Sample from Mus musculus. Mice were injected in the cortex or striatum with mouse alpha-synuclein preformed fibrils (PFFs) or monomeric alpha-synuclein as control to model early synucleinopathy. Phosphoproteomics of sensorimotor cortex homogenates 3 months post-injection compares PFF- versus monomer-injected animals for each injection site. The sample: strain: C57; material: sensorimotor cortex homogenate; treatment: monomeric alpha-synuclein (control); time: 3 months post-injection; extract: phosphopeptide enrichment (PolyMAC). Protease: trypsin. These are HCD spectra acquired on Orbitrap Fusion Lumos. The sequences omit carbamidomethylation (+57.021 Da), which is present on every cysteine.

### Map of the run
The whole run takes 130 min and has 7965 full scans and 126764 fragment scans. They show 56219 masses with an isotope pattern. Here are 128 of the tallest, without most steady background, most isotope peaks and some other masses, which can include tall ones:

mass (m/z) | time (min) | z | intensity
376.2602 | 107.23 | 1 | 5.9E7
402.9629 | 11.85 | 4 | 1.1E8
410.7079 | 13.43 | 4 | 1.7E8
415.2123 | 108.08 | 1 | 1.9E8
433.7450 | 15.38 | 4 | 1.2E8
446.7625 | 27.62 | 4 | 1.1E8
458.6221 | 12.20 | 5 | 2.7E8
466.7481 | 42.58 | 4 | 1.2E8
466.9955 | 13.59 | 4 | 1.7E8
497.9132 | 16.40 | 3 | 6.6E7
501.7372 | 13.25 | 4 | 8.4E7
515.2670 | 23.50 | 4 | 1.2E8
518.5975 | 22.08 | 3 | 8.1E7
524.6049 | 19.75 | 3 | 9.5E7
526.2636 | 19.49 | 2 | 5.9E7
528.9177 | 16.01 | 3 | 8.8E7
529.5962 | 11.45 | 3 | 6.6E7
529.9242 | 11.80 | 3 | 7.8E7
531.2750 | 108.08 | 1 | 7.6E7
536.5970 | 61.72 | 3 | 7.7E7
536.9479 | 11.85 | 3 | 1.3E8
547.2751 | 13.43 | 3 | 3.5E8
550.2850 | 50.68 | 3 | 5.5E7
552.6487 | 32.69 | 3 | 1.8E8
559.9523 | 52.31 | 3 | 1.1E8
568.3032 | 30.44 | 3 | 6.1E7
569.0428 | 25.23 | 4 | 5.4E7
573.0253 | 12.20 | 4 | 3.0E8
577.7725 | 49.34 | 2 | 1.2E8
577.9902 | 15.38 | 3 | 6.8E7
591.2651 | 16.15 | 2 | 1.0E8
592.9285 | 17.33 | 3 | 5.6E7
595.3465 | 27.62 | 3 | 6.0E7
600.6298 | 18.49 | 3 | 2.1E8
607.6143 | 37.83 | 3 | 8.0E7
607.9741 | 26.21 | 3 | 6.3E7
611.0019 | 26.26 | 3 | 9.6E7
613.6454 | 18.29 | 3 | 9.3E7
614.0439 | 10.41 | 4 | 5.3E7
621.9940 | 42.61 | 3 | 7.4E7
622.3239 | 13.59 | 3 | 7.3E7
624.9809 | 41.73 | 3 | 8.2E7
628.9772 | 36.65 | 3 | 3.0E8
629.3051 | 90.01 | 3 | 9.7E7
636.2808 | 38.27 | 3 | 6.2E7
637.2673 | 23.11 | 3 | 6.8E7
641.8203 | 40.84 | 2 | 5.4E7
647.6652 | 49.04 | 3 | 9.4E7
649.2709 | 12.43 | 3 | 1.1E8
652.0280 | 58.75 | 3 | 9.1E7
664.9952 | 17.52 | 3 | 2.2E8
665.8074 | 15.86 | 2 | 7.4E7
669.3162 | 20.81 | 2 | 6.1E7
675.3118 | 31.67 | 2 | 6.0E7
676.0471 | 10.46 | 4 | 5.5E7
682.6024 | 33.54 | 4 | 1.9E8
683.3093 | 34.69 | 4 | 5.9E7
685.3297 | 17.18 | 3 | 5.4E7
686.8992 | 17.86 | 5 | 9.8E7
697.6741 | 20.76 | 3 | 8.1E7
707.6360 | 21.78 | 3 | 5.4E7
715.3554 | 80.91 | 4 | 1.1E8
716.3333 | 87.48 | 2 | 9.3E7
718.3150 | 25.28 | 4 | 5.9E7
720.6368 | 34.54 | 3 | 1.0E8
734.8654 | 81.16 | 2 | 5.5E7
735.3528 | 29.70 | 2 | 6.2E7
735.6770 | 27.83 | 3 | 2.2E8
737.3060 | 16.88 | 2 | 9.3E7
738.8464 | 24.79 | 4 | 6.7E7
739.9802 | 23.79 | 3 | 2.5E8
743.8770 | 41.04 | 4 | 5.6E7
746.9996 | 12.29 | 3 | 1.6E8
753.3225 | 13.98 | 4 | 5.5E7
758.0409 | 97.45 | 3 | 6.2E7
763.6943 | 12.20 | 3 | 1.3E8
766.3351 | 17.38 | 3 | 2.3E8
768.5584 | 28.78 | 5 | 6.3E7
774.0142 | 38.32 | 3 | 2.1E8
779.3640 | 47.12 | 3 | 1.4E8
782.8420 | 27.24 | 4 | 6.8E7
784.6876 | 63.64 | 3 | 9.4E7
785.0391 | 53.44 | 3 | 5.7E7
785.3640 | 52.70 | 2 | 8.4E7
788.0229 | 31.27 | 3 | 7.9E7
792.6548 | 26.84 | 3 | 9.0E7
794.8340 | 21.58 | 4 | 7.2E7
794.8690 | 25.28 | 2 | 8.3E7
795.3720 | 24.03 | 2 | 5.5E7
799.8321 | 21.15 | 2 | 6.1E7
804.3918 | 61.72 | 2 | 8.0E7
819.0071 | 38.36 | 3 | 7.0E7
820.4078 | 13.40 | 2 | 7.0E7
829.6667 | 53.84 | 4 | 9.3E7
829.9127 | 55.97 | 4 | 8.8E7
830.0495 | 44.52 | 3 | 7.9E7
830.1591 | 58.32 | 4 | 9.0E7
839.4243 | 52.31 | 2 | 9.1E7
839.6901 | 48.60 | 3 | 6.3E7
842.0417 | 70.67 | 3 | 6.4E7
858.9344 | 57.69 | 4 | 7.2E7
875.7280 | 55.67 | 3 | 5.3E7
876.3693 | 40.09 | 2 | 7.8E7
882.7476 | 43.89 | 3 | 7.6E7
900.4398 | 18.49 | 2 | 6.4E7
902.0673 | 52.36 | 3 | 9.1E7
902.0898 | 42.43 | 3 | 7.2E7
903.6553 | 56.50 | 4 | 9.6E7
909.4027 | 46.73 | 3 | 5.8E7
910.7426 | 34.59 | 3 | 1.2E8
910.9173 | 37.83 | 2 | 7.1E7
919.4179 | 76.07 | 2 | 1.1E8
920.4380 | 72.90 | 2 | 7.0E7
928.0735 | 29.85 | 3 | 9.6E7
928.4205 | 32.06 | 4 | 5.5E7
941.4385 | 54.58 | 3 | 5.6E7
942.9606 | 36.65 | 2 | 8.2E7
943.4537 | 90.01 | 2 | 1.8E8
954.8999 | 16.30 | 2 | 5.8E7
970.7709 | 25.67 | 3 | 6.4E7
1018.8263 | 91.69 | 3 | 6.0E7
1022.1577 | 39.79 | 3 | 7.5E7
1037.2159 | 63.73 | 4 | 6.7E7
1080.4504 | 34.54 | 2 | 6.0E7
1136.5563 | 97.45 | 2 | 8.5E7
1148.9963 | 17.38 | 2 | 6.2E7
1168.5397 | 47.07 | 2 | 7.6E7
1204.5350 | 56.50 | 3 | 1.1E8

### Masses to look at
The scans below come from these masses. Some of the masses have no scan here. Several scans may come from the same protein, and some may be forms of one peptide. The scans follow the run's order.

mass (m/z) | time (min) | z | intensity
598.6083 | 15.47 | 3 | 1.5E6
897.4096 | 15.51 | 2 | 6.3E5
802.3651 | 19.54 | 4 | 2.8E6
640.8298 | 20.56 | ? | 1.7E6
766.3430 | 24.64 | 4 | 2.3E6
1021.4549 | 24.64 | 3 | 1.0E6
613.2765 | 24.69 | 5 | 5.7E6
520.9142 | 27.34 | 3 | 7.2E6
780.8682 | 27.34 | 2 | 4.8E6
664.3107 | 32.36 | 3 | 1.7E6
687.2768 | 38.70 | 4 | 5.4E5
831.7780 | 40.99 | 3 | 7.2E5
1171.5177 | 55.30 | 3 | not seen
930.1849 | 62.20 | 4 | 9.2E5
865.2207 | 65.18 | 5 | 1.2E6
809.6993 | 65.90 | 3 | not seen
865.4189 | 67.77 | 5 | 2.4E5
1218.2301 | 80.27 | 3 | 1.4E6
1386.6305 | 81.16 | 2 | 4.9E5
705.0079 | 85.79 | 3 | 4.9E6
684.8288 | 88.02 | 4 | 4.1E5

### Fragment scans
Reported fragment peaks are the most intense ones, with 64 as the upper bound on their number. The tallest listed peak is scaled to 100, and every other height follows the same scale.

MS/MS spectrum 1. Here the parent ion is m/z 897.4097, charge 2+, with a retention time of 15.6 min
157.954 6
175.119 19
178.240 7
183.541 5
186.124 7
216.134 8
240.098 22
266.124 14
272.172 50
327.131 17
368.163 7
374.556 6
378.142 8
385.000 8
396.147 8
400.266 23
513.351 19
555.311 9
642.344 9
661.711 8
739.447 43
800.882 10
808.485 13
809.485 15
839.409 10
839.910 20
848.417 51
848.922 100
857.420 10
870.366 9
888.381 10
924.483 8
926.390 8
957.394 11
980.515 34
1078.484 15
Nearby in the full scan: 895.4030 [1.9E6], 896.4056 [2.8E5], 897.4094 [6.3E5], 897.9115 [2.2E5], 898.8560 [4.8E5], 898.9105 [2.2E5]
Proposed peptide: [Gln->pyro-Glu]-QQSSSSKGDS[Phospho]PELKPR [almost certain, 99%]
Source protein: Disabled homolog 2-interacting protein (Dab2ip, Q3UHC7)
Peak annotations: 175.119: y1 | 186.124: int KG | 216.134: int SK | 240.098: b2 | 272.172: y2 | 327.131: b3 | 396.147: b4-H2O | 400.266: y3 | 513.351: y4 | 739.447: y6 | 848.417: parent-H3PO4²⁺ | 848.922: parent-H3PO4²⁺ M+1 | 870.366: b9-H2O | 957.394: b10-H3PO4 | 980.515: y9-H3PO4 | 1078.484: y9

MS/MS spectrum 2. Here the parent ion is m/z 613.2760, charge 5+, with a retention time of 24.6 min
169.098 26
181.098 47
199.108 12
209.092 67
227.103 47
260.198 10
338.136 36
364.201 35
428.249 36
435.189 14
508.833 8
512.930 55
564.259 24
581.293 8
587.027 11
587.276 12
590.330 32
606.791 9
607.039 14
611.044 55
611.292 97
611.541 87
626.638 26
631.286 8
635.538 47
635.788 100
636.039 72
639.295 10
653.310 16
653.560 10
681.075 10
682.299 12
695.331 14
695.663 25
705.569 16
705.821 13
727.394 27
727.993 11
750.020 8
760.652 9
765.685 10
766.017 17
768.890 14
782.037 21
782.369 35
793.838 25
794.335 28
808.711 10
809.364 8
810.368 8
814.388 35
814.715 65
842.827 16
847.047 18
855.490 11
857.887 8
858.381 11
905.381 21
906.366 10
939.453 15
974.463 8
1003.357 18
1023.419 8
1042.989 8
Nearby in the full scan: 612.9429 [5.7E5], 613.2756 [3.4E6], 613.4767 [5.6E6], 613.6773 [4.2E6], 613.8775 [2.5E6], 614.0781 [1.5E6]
Proposed peptide: EPEPAPPYHS[Phospho]PEDSRDHADKHGCIIK [more likely than not, 80%]; else EPEPAPPY[Phospho]HSPEDSRDHADKHGCIIK [less likely, 5%]
Source protein: Isoform 12 of Potassium voltage-gated channel subfamily KQT member 2 (Kcnq2, Q9Z351-12) (or a close relative)
Peak annotations (first sequence): 199.108: a2 | 209.092: b2-H2O | 227.103: b2 | 260.198: y2 | 338.136: b3-H2O | 364.201: y6²⁺ | 428.249: y7²⁺ | 435.189: b4-H2O | 512.930: y13³⁺ | 581.293: y10-NH3²⁺ | 590.330: y5 | 626.638: y16³⁺ | 682.299: y17³⁺ | 727.394: y6 | 727.993: y18³⁺ | 768.890: y13²⁺ | 847.047: y21³⁺ | 855.490: y7 | 939.453: y16²⁺

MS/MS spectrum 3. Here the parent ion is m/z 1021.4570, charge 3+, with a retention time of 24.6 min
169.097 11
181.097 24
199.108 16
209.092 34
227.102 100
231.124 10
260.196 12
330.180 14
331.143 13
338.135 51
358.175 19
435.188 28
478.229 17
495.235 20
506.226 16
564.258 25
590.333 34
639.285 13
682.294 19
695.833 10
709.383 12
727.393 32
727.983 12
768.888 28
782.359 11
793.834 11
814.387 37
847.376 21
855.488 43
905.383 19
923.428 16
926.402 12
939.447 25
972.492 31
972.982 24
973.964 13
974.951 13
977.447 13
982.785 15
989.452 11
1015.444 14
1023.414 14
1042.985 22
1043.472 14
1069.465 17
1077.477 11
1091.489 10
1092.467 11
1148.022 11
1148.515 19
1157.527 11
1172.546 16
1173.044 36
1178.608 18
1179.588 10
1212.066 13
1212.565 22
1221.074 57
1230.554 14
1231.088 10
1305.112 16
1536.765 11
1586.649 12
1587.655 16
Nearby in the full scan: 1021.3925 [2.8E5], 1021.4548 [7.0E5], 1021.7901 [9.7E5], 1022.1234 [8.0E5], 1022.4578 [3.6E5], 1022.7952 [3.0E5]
Proposed peptide: EPEPAPPYHS[Phospho]PEDSRDHADKHGCIIK [almost certain, 99%]
Source protein: Isoform 12 of Potassium voltage-gated channel subfamily KQT member 2 (Kcnq2, Q9Z351-12) (or a close relative)
Peak annotations: 169.097: int PA | 199.108: a2 | 209.092: b2-H2O | 227.102: b2 | 260.196: y2 | 331.143: int GCI | 338.135: b3-H2O | 358.175: int PPY | 435.188: b4-H2O | 495.235: int PPYH | 506.226: b5-H2O | 590.333: y5 | 727.393: y6 | 768.888: y13²⁺ | 855.488: y7 | 939.447: y16²⁺ | 973.964: y17-H3PO4²⁺ | 1015.444: parent-H2O³⁺ | 1091.489: y18²⁺ | 1172.546: y20-H3PO4²⁺ | 1173.044: y20-H3PO4²⁺ M+1 | 1178.608: y10 | 1221.074: y21-H3PO4²⁺ | 1305.112: y23-H3PO4²⁺ | 1536.765: y13

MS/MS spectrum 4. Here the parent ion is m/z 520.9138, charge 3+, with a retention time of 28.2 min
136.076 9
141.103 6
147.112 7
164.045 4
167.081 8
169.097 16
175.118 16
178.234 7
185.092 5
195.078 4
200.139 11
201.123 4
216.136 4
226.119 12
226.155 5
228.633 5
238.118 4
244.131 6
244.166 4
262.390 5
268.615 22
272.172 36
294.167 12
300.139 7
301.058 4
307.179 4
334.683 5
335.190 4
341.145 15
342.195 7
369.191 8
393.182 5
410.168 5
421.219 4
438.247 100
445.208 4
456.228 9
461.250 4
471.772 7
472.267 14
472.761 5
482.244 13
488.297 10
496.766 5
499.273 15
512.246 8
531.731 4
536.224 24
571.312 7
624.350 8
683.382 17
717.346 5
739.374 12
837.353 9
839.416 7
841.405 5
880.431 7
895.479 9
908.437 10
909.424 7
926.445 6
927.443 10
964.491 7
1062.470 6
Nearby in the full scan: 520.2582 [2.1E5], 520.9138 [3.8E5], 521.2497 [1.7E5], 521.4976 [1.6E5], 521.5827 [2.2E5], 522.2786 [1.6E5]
Proposed peptide: AKPAMPQDSVPS[Phospho]PR [almost certain, 99%]
Source protein: ATP-citrate synthase (Acly, Q3V117)
Peak annotations: 141.103: int PA-CO | 169.097: int PA | 175.118: y1 | 200.139: b2 | 226.119: int PQ | 226.155: int KP | 268.615: y4²⁺ | 272.172: y2 | 300.139: int PAM | 341.145: int PQD | 410.168: y7-H2O²⁺ | 438.247: y4-H3PO4 | 482.244: b5-NH3 | 499.273: b5 | 531.731: y9²⁺ | 536.224: y4 | 624.350: y6-H3PO4 | 739.374: y7-H3PO4 | 837.353: y7 | 839.416: b8 | 908.437: b9-H2O | 909.424: b9-NH3 | 926.445: b9 | 964.491: y9-H3PO4 | 1062.470: y9

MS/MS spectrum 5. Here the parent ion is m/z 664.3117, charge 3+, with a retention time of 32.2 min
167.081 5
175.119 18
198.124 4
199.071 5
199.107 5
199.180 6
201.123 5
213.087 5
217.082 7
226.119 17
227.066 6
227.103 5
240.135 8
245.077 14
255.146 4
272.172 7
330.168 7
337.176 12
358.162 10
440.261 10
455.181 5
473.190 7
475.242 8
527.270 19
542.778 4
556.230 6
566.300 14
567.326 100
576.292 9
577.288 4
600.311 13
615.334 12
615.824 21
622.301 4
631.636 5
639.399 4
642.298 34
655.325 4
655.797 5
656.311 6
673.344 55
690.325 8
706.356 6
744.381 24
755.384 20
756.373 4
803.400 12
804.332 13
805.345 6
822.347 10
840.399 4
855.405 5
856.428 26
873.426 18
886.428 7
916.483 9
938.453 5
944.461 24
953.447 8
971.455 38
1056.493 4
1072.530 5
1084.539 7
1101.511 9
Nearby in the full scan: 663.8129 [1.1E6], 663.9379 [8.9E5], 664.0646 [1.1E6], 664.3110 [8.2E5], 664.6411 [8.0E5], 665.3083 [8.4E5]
Proposed peptide: KSS[Phospho]PPASSPQAEAPTGGWR [about even, 55%]; else KS[Phospho]SPPASSPQAEAPTGGWR [less likely, 25%]; else KSSPPASS[Phospho]PQAEAPTGGWR [less likely, 5%]
Source protein: G protein-coupled receptor kinase (GRK6, O70296)
Peak annotations (first sequence): 175.119: y1 | 198.124: b2-H2O | 199.107: b2-NH3 | 240.135: b5-H3PO4²⁺ | 337.176: y6²⁺ | 475.242: y4 | 576.292: y5 | 656.311: y6-NH3 | 673.344: y6 | 744.381: y7 | 756.373: y15²⁺ | 804.332: b8-H2O | 822.347: b8 | 855.405: y8-H2O | 873.426: y8 | 944.461: y9 | 1072.530: y10

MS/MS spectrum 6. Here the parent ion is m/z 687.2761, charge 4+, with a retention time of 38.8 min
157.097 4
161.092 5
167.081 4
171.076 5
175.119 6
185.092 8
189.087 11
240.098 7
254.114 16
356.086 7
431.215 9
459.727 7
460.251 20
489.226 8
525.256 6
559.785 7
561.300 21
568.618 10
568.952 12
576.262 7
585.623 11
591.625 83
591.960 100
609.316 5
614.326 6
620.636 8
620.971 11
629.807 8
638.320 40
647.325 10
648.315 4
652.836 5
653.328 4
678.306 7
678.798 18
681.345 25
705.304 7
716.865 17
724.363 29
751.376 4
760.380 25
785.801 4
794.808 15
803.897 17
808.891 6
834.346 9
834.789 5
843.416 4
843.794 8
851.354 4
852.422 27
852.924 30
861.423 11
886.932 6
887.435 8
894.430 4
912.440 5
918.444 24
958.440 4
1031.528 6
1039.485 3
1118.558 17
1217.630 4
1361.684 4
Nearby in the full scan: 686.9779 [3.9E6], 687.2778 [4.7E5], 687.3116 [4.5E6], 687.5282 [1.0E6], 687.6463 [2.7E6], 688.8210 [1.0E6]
Proposed peptide: EREREDES[Phospho]EDESDILEESPCGR [about even, 50%]; else EREREDESEDES[Phospho]DILEESPCGR [about even, 40%]
Source protein: Nuclear receptor-binding protein 2 (Nrbp2, Q91V36)
Peak annotations (first sequence): 175.119: y1 | 489.226: y4 | 576.262: y5 | 705.304: y6 | 794.808: b13-H3PO4²⁺ | 834.346: y7 | 834.789: b13-H2O²⁺ | 843.794: b13²⁺ | 851.354: b14-H3PO4²⁺

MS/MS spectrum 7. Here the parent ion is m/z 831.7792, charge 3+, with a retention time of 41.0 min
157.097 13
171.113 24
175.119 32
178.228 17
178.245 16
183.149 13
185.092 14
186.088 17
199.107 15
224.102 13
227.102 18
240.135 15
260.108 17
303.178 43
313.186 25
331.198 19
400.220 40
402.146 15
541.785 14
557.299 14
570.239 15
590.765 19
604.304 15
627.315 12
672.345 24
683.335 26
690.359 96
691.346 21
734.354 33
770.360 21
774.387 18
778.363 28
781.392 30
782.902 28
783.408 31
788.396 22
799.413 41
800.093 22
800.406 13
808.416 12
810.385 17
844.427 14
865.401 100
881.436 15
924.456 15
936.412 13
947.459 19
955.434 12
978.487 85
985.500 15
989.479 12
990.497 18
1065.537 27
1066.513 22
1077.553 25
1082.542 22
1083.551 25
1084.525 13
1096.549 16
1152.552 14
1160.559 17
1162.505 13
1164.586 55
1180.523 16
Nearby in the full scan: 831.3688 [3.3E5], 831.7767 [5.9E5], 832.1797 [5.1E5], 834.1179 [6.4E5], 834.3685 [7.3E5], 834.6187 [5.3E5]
Proposed peptide: unassigned

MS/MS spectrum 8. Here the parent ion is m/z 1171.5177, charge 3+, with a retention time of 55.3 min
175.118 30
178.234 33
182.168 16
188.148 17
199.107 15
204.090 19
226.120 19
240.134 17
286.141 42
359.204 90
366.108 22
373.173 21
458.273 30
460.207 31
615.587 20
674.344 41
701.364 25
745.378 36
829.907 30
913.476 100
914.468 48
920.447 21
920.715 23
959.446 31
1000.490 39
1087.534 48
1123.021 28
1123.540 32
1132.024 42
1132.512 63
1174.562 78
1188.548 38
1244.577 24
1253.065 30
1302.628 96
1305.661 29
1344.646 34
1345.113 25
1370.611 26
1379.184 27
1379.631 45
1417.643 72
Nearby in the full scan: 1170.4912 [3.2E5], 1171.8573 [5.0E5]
Proposed peptide: SSLGDPTS[Phospho]PSQLGCGAGSDLKDGASSSPAASEVPSR [more likely than not, 75%]; else SSLGDPT[Phospho]SPSQLGCGAGSDLKDGASSSPAASEVPSR [less likely, 10%]
Source protein: Ubiquitin carboxyl-terminal hydrolase MINDY-2 (Mindy2, Q6PDI6), if the peptide is right
Peak annotations (first sequence): 175.118: y1 | 199.107: int PT | 240.134: int PAA | 286.141: int LGD | 359.204: y3 | 373.173: int SLGD | 458.273: y4 | 460.207: b5 | 674.344: y6 | 745.378: y7 | 829.907: y17²⁺ | 913.476: y9 | 959.446: y20²⁺ | 1000.490: y10 | 1087.534: y11 | 1123.021: y24-H2O²⁺ | 1132.024: y24²⁺ | 1174.562: y12 | 1188.548: y25²⁺ | 1302.628: y14 | 1344.646: y28²⁺ | 1417.643: y15

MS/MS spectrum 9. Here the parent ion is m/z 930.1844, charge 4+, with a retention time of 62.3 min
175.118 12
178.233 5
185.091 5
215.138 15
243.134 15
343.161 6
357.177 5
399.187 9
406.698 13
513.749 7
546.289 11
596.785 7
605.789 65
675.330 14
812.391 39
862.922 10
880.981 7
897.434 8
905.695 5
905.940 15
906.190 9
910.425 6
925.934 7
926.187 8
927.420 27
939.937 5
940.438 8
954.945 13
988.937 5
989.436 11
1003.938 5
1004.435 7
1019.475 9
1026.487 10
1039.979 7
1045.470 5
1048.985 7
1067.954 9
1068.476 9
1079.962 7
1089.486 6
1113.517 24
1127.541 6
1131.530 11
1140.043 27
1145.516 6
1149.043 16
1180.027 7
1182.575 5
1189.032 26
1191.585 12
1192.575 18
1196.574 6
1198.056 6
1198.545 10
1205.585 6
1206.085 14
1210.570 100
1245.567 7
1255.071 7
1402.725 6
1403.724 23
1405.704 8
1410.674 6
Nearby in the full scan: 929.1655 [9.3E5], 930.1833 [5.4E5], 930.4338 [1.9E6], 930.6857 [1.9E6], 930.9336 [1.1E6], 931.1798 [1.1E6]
Proposed peptide: LEGTPACRPSEAALRDS[Phospho]DTSISIPSVDHEELER [more likely than not, 65%]; else LEGT[Phospho]PACRPSEAALRDSDTSISIPSVDHEELER [less likely, 30%]; else LEGTPACRPS[Phospho]EAALRDSDTSISIPSVDHEELER [less likely, 5%]
Source protein: Isoform 12 of Potassium voltage-gated channel subfamily KQT member 2 (Kcnq2, Q9Z351-12) (or a close relative)
Peak annotations (first sequence): 175.118: y1 | 185.091: int PS | 215.138: a2 | 243.134: b2 | 399.187: int PSVD | 406.698: y6²⁺ | 513.749: y8²⁺ | 546.289: y4 | 596.785: y10-H2O²⁺ | 605.789: y10²⁺ | 675.330: y5 | 812.391: y6 | 862.922: b16²⁺ | 897.434: b17-H3PO4²⁺ | 905.695: parent-H3PO4⁴⁺ | 905.940: parent-H3PO4⁴⁺ M+1 | 906.190: parent-H3PO4⁴⁺ M+2 | 925.934: parent-NH3⁴⁺ | 926.187: parent-NH3⁴⁺ M+1 | 927.420: y7 | 954.945: b18-H3PO4²⁺ | 988.937: y17-NH3²⁺ | 989.436: y17-NH3²⁺ M+1 | 1003.938: b18²⁺ | 1004.435: b18²⁺ M+1 | 1026.487: y8 | 1048.985: b20-H3PO4²⁺ | 1113.517: y9 | 1145.516: b21-H2O²⁺ | 1149.043: b22-H3PO4²⁺ | 1189.032: b22-H2O²⁺ | 1198.545: b11 | 1205.585: b23-H3PO4²⁺ | 1206.085: b23-H3PO4²⁺ M+1 | 1210.570: y10 | 1245.567: b23-H2O²⁺ | 1410.674: y12

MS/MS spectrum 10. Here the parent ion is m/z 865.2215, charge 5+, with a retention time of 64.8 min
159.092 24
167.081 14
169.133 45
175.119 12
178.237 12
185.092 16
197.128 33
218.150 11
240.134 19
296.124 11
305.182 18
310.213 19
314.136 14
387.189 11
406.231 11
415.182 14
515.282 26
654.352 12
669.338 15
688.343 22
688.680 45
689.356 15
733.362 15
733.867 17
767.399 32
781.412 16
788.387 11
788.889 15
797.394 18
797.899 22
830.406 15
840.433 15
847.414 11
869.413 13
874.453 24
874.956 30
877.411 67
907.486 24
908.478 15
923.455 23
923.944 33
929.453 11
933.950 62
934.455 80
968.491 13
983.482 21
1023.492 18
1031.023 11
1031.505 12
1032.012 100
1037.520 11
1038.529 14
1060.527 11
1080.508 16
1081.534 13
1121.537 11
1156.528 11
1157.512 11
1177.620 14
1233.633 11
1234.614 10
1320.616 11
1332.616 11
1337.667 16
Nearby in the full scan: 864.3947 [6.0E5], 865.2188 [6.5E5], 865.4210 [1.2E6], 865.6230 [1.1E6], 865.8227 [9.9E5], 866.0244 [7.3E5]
Proposed peptide: KEEKPEVQS[Phospho]PVKAEWPSETPVLCQQCGGRPGVTFTSAK [almost certain, 99%]
Source protein: (E3-independent) E2 ubiquitin-conjugating enzyme UBE2O (Ube2o, Q6ZPJ3)
Peak annotations: 159.092: imm(W) | 169.133: int PV-CO | 185.092: b3-H2O²⁺ | 197.128: int PV | 218.150: y2 | 240.134: b2-H2O | 296.124: int PSE-H2O | 305.182: y3 | 310.213: int PVL | 314.136: int PSE | 387.189: b3 | 406.231: y4 | 415.182: int PSET | 515.282: b4 | 654.352: y6 | 669.338: y13²⁺ | 688.343: y19³⁺ | 688.680: y19³⁺ M+1 | 733.362: y14²⁺ | 733.867: y14²⁺ M+1 | 781.412: b14-H3PO4²⁺ | 788.387: y15-H2O²⁺ | 788.889: y15-NH3²⁺ | 797.394: y15²⁺ | 797.899: y15²⁺ M+1 | 830.406: b14²⁺ | 840.433: b7 | 874.453: b15-H3PO4²⁺ | 874.956: b15-H3PO4²⁺ M+1 | 877.411: y16²⁺ | 907.486: y9 | 923.455: b15²⁺ | 933.950: y17²⁺ | 934.455: y17²⁺ M+1 | 968.491: b8 | 983.482: y18²⁺ | 1023.492: y19-NH3²⁺ | 1031.023: b18-H3PO4²⁺ | 1032.012: y19²⁺ | 1037.520: b9-H3PO4 | 1038.529: b9-H3PO4 M+1 | 1081.534: b19-H3PO4²⁺ | 1121.537: b19-H2O²⁺ | 1177.620: y12 | 1233.633: b11-H3PO4 | 1320.616: y13-NH3 | 1337.667: y13

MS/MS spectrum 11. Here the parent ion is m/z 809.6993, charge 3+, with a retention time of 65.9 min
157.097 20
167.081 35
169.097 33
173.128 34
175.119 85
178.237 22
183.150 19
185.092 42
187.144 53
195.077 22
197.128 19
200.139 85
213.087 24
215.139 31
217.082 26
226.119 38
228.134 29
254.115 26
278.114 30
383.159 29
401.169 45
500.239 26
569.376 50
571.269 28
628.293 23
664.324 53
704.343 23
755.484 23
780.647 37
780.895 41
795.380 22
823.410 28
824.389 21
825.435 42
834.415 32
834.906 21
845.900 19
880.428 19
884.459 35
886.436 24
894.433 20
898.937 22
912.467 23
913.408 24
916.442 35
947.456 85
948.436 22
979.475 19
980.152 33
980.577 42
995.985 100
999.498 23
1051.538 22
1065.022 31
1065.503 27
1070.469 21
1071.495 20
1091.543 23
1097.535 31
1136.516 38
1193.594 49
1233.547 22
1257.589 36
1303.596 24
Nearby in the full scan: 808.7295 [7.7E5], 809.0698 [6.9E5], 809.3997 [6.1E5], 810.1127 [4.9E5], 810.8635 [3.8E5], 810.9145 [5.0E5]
Proposed peptide: [Acetyl]-AASEVAGLGAGTPS[Phospho]PSESSALCASK [about even, 60%]; else [Acetyl]-AASEVAGLGAGT[Phospho]PSPSESSALCASK [less likely, 30%]
Source protein: RING finger protein 214 (Rnf214, Q8BFU3)
Peak annotations (first sequence): 157.097: a2 | 167.081: b2-H2O | 185.092: b2 | 254.115: b3-H2O | 383.159: b4-H2O | 401.169: b4 | 500.239: b5 | 571.269: b6 | 628.293: b7 | 823.410: y8 | 1136.516: y11 | 1193.594: b14-H3PO4

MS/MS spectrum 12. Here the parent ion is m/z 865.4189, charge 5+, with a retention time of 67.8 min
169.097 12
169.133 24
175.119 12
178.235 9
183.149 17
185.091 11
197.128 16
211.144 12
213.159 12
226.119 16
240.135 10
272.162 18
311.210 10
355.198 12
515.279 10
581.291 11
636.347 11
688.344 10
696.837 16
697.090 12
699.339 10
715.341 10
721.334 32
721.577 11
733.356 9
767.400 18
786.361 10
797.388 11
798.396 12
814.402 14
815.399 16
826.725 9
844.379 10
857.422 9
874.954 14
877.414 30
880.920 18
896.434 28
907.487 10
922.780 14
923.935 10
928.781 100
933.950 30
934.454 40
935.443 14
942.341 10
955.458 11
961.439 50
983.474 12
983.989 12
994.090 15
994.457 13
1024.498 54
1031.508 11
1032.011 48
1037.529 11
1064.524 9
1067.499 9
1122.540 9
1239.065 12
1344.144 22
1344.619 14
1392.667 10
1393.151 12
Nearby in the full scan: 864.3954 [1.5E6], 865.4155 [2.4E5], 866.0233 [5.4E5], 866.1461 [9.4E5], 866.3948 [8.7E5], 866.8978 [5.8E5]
Proposed peptide: KEEKPEVQS[Phospho]PVKAEWPSETPVLCQQCGGRPGVTFTSAK with an M+1 precursor [more likely than not, 70%]; else KEEKPEVQSPVKAEWPSET[Phospho]PVLCQQCGGRPGVTFTSAK with an M+1 precursor [less likely, 10%]; else KEEKPEVQSPVKAEWPS[Phospho]ETPVLCQQCGGRPGVTFTSAK with an M+1 precursor [less likely, 10%]
Source protein: (E3-independent) E2 ubiquitin-conjugating enzyme UBE2O (Ube2o, Q6ZPJ3)
Peak annotations (first sequence): 185.091: b3-H2O²⁺ | 240.135: b2-H2O | 355.198: y10³⁺ | 515.279: b4 | 636.347: y6-H2O | 688.344: y19³⁺ | 733.356: y14²⁺ | 786.361: b20³⁺ | 797.388: y15²⁺ | 877.414: y16²⁺ | 907.487: y9 | 933.950: y17²⁺ | 934.454: y17²⁺ M+1 | 983.474: y18²⁺ | 1032.011: y19²⁺ | 1037.529: b9-H3PO4 | 1392.667: b37³⁺

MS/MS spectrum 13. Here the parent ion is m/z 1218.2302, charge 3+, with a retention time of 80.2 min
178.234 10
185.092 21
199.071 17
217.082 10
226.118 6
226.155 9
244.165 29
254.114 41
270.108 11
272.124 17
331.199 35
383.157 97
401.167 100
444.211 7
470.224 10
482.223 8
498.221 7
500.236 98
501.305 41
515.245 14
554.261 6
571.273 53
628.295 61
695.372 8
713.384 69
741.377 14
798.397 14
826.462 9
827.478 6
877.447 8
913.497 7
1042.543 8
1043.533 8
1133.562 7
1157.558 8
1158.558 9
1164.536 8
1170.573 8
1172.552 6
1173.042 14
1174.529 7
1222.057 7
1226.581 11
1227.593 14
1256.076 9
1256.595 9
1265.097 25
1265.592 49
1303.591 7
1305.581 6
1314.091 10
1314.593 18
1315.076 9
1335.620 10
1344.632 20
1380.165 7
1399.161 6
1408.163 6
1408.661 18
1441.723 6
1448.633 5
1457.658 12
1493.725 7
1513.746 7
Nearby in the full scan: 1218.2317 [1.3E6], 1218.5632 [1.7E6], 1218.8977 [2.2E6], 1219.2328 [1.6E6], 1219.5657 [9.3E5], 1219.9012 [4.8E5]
Proposed peptide: [Acetyl]-AASEVAGLGAGTPSPSESSALCASKS[Phospho]DESLPDGLSPK [about even, 60%]; else [Acetyl]-AASEVAGLGAGTPSPSESSALCAS[Phospho]KSDESLPDGLSPK [less likely, 20%]
Source protein: RING finger protein 214 (Rnf214, Q8BFU3), if the peptide is right
Peak annotations (first sequence): 185.092: b2 | 199.071: int SE-H2O | 217.082: int SE | 226.155: y2-H2O | 244.165: y2 | 254.114: b3-H2O | 270.108: int PDG | 272.124: b3 | 331.199: y3 | 383.157: b4-H2O | 401.167: b4 | 470.224: int PDGLS | 482.223: b5-H2O | 498.221: int PSPSE | 500.236: b5 | 501.305: y5 | 571.273: b6 | 628.295: b7 | 695.372: y7-H2O | 713.384: y7 | 741.377: b8 | 798.397: b9 | 826.462: y8 | 913.497: y9 | 1042.543: y10 | 1157.558: y11 | 1158.558: y11 M+1 | 1172.552: y23-H3PO4²⁺ | 1226.581: y12-H3PO4 | 1227.593: y12-H3PO4 M+1 | 1441.723: y14-H3PO4

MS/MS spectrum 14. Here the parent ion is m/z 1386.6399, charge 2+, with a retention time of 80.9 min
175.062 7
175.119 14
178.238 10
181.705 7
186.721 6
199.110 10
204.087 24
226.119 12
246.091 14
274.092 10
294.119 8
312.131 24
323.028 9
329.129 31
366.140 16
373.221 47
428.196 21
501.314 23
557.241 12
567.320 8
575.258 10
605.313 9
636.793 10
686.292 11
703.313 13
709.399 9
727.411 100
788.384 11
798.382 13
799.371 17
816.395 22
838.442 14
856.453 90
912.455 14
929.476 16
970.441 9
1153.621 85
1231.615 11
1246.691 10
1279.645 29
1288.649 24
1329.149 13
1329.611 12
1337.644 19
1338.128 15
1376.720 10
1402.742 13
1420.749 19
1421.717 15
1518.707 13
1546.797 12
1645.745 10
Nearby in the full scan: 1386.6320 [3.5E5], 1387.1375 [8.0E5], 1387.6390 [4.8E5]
Proposed peptide: NMTVEQLLTGS[Phospho]PTS[Phospho]PTVEPEKPTR [more likely than not, 80%]; else NMTVEQLLT[Phospho]GSPTS[Phospho]PTVEPEKPTR [less likely, 15%]
Source protein: (E3-independent) E2 ubiquitin-conjugating enzyme UBE2O (Ube2o, Q6ZPJ3)
Peak annotations (first sequence): 175.119: y1 | 199.110: int PT | 246.091: b2 | 329.129: b3-H2O | 373.221: y3 | 428.196: b4-H2O | 501.314: y4 | 557.241: b5-H2O | 703.313: b6 | 709.399: y6-H2O | 727.411: y6 | 798.382: b7-H2O | 799.371: b7-NH3 | 816.395: b7 | 838.442: y7-H2O | 856.453: y7 | 912.455: b8-NH3 | 929.476: b8 | 1153.621: y10 | 1329.611: y23²⁺ | 1337.644: parent-H3PO4²⁺ | 1420.749: y13-H3PO4 | 1518.707: y13

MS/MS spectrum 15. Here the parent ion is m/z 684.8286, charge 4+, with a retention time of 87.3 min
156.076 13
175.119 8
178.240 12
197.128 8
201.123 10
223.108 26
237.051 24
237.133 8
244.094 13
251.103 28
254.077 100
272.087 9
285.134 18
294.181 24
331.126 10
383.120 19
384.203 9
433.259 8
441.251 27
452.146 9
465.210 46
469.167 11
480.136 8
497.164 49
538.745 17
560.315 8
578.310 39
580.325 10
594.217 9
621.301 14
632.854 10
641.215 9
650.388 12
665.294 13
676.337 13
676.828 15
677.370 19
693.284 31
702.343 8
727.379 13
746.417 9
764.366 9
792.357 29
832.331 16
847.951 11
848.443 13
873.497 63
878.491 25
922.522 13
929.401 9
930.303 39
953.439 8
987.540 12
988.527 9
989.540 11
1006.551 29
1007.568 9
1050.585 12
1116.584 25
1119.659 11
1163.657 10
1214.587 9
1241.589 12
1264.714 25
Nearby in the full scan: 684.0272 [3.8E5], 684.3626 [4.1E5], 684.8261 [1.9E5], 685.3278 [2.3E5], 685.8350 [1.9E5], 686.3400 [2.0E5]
Proposed peptide: ARS[Phospho]MDSSDLSDGAVTLQEYLELKK [about even, 60%]; else ARSMDS[Phospho]SDLSDGAVTLQEYLELKK [less likely, 20%]; else ARSMDSS[Phospho]DLSDGAVTLQEYLELKK [less likely, 5%]
Source protein: ARF GTPase-activating protein GIT1 (Git1, Q68FF6)
Peak annotations (first sequence): 632.854: y10²⁺ | 641.215: b5 | 746.417: y13²⁺ | 832.331: b8-H3PO4 | 922.522: y7 | 930.303: b8 | 1050.585: y8 | 1163.657: y9 | 1264.714: y10

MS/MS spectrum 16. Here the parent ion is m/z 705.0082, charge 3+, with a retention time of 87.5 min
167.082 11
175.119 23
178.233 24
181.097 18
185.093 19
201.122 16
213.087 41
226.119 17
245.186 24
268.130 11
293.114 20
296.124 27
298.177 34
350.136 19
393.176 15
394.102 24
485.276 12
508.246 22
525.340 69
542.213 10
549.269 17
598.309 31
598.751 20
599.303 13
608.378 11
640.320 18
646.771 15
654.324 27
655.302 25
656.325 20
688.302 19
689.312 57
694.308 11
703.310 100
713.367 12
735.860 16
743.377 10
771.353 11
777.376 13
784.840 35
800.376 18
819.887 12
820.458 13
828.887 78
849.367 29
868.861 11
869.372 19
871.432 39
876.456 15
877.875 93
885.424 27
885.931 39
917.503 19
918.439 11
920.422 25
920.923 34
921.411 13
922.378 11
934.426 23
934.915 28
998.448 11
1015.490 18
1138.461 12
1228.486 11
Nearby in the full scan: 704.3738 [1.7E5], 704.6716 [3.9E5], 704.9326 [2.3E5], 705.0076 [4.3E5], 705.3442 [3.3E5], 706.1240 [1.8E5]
Proposed peptide: SRRES[Phospho]PESEGPIYEGLIL with an M+1 precursor [highly likely, 85%]; else S[Phospho]RRESPESEGPIYEGLIL with an M+1 precursor [less likely, 10%]; else SRRESPES[Phospho]EGPIYEGLIL with an M+1 precursor [less likely, 5%]
Source protein: Vacuolar protein sorting-associated protein 35 (Vps35, Q9EQH3)
Peak annotations (first sequence): 245.186: y2 | 350.136: int YEG | 394.102: int ES[Phospho]P | 598.309: b5-H3PO4 | 646.771: b11²⁺ | 654.324: b12-H3PO4²⁺ | 694.308: b12-H2O²⁺ | 703.310: b12²⁺ | 735.860: b13-H3PO4²⁺ | 784.840: b13²⁺ | 800.376: b14-H3PO4²⁺ | 828.887: b15-H3PO4²⁺ | 849.367: b14²⁺ | 868.861: b15-H2O²⁺ | 869.372: b15-NH3²⁺ | 877.875: b15²⁺ | 885.424: b16-H3PO4²⁺ | 885.931: b16-H3PO4²⁺ M+1 | 922.378: b7 | 934.426: b16²⁺ | 1138.461: b9

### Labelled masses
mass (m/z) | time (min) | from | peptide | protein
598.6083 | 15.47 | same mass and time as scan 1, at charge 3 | [Gln->pyro-Glu]-QQSSSSKGDS[Phospho]PELKPR | Dab2ip
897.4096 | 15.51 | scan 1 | [Gln->pyro-Glu]-QQSSSSKGDS[Phospho]PELKPR | Dab2ip
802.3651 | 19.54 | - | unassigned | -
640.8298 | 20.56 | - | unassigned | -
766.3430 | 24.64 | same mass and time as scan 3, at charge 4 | EPEPAPPYHS[Phospho]PEDSRDHADKHGCIIK | Kcnq2 (or a close relative)
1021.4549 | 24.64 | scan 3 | EPEPAPPYHS[Phospho]PEDSRDHADKHGCIIK | Kcnq2 (or a close relative)
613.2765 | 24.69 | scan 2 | EPEPAPPYHS[Phospho]PEDSRDHADKHGCIIK (site uncertain) | Kcnq2 (or a close relative)
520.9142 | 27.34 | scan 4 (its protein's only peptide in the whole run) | AKPAMPQDSVPS[Phospho]PR | Acly (rests on one peptide)
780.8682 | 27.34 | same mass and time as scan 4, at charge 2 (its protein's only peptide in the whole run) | AKPAMPQDSVPS[Phospho]PR | Acly (rests on one peptide)
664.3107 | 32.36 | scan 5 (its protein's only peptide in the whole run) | KSS[Phospho]PPASSPQAEAPTGGWR (site uncertain) | GRK6 (rests on one peptide)
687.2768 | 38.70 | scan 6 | EREREDES[Phospho]EDESDILEESPCGR (site uncertain) | Nrbp2
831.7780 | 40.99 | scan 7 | unassigned | -
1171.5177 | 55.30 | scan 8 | SSLGDPTS[Phospho]PSQLGCGAGSDLKDGASSSPAASEVPSR (uncertain) | Mindy2, if the peptide is right
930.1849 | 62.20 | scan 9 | LEGTPACRPSEAALRDS[Phospho]DTSISIPSVDHEELER (site uncertain) | Kcnq2 (or a close relative)
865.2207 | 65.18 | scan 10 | KEEKPEVQS[Phospho]PVKAEWPSETPVLCQQCGGRPGVTFTSAK | Ube2o
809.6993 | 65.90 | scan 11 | [Acetyl]-AASEVAGLGAGTPS[Phospho]PSESSALCASK (site uncertain) | Rnf214
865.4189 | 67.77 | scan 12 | KEEKPEVQS[Phospho]PVKAEWPSETPVLCQQCGGRPGVTFTSAK with an M+1 precursor (site uncertain) | Ube2o
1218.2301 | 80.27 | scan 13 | [Acetyl]-AASEVAGLGAGTPSPSESSALCASKS[Phospho]DESLPDGLSPK (uncertain) | Rnf214, if the peptide is right
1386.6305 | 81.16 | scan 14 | NMTVEQLLTGS[Phospho]PTS[Phospho]PTVEPEKPTR (site uncertain) | Ube2o
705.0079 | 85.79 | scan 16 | SRRES[Phospho]PESEGPIYEGLIL with an M+1 precursor (site uncertain) | Vps35
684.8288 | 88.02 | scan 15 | ARS[Phospho]MDSSDLSDGAVTLQEYLELKK (site uncertain) | Git1

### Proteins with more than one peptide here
- Scans 2, 3 and 9: 2 peptides of Isoform 12 of Potassium voltage-gated channel subfamily KQT member 2 (Kcnq2, Q9Z351-12). These scans cover residues 664-689 and 766-798 of its 870 residues. Each could also come from a close relative.
- Scans 10, 12 and 14: 2 peptides of (E3-independent) E2 ubiquitin-conjugating enzyme UBE2O (Ube2o, Q6ZPJ3). These scans cover residues 823-846 and 885-922 of its 1288 residues.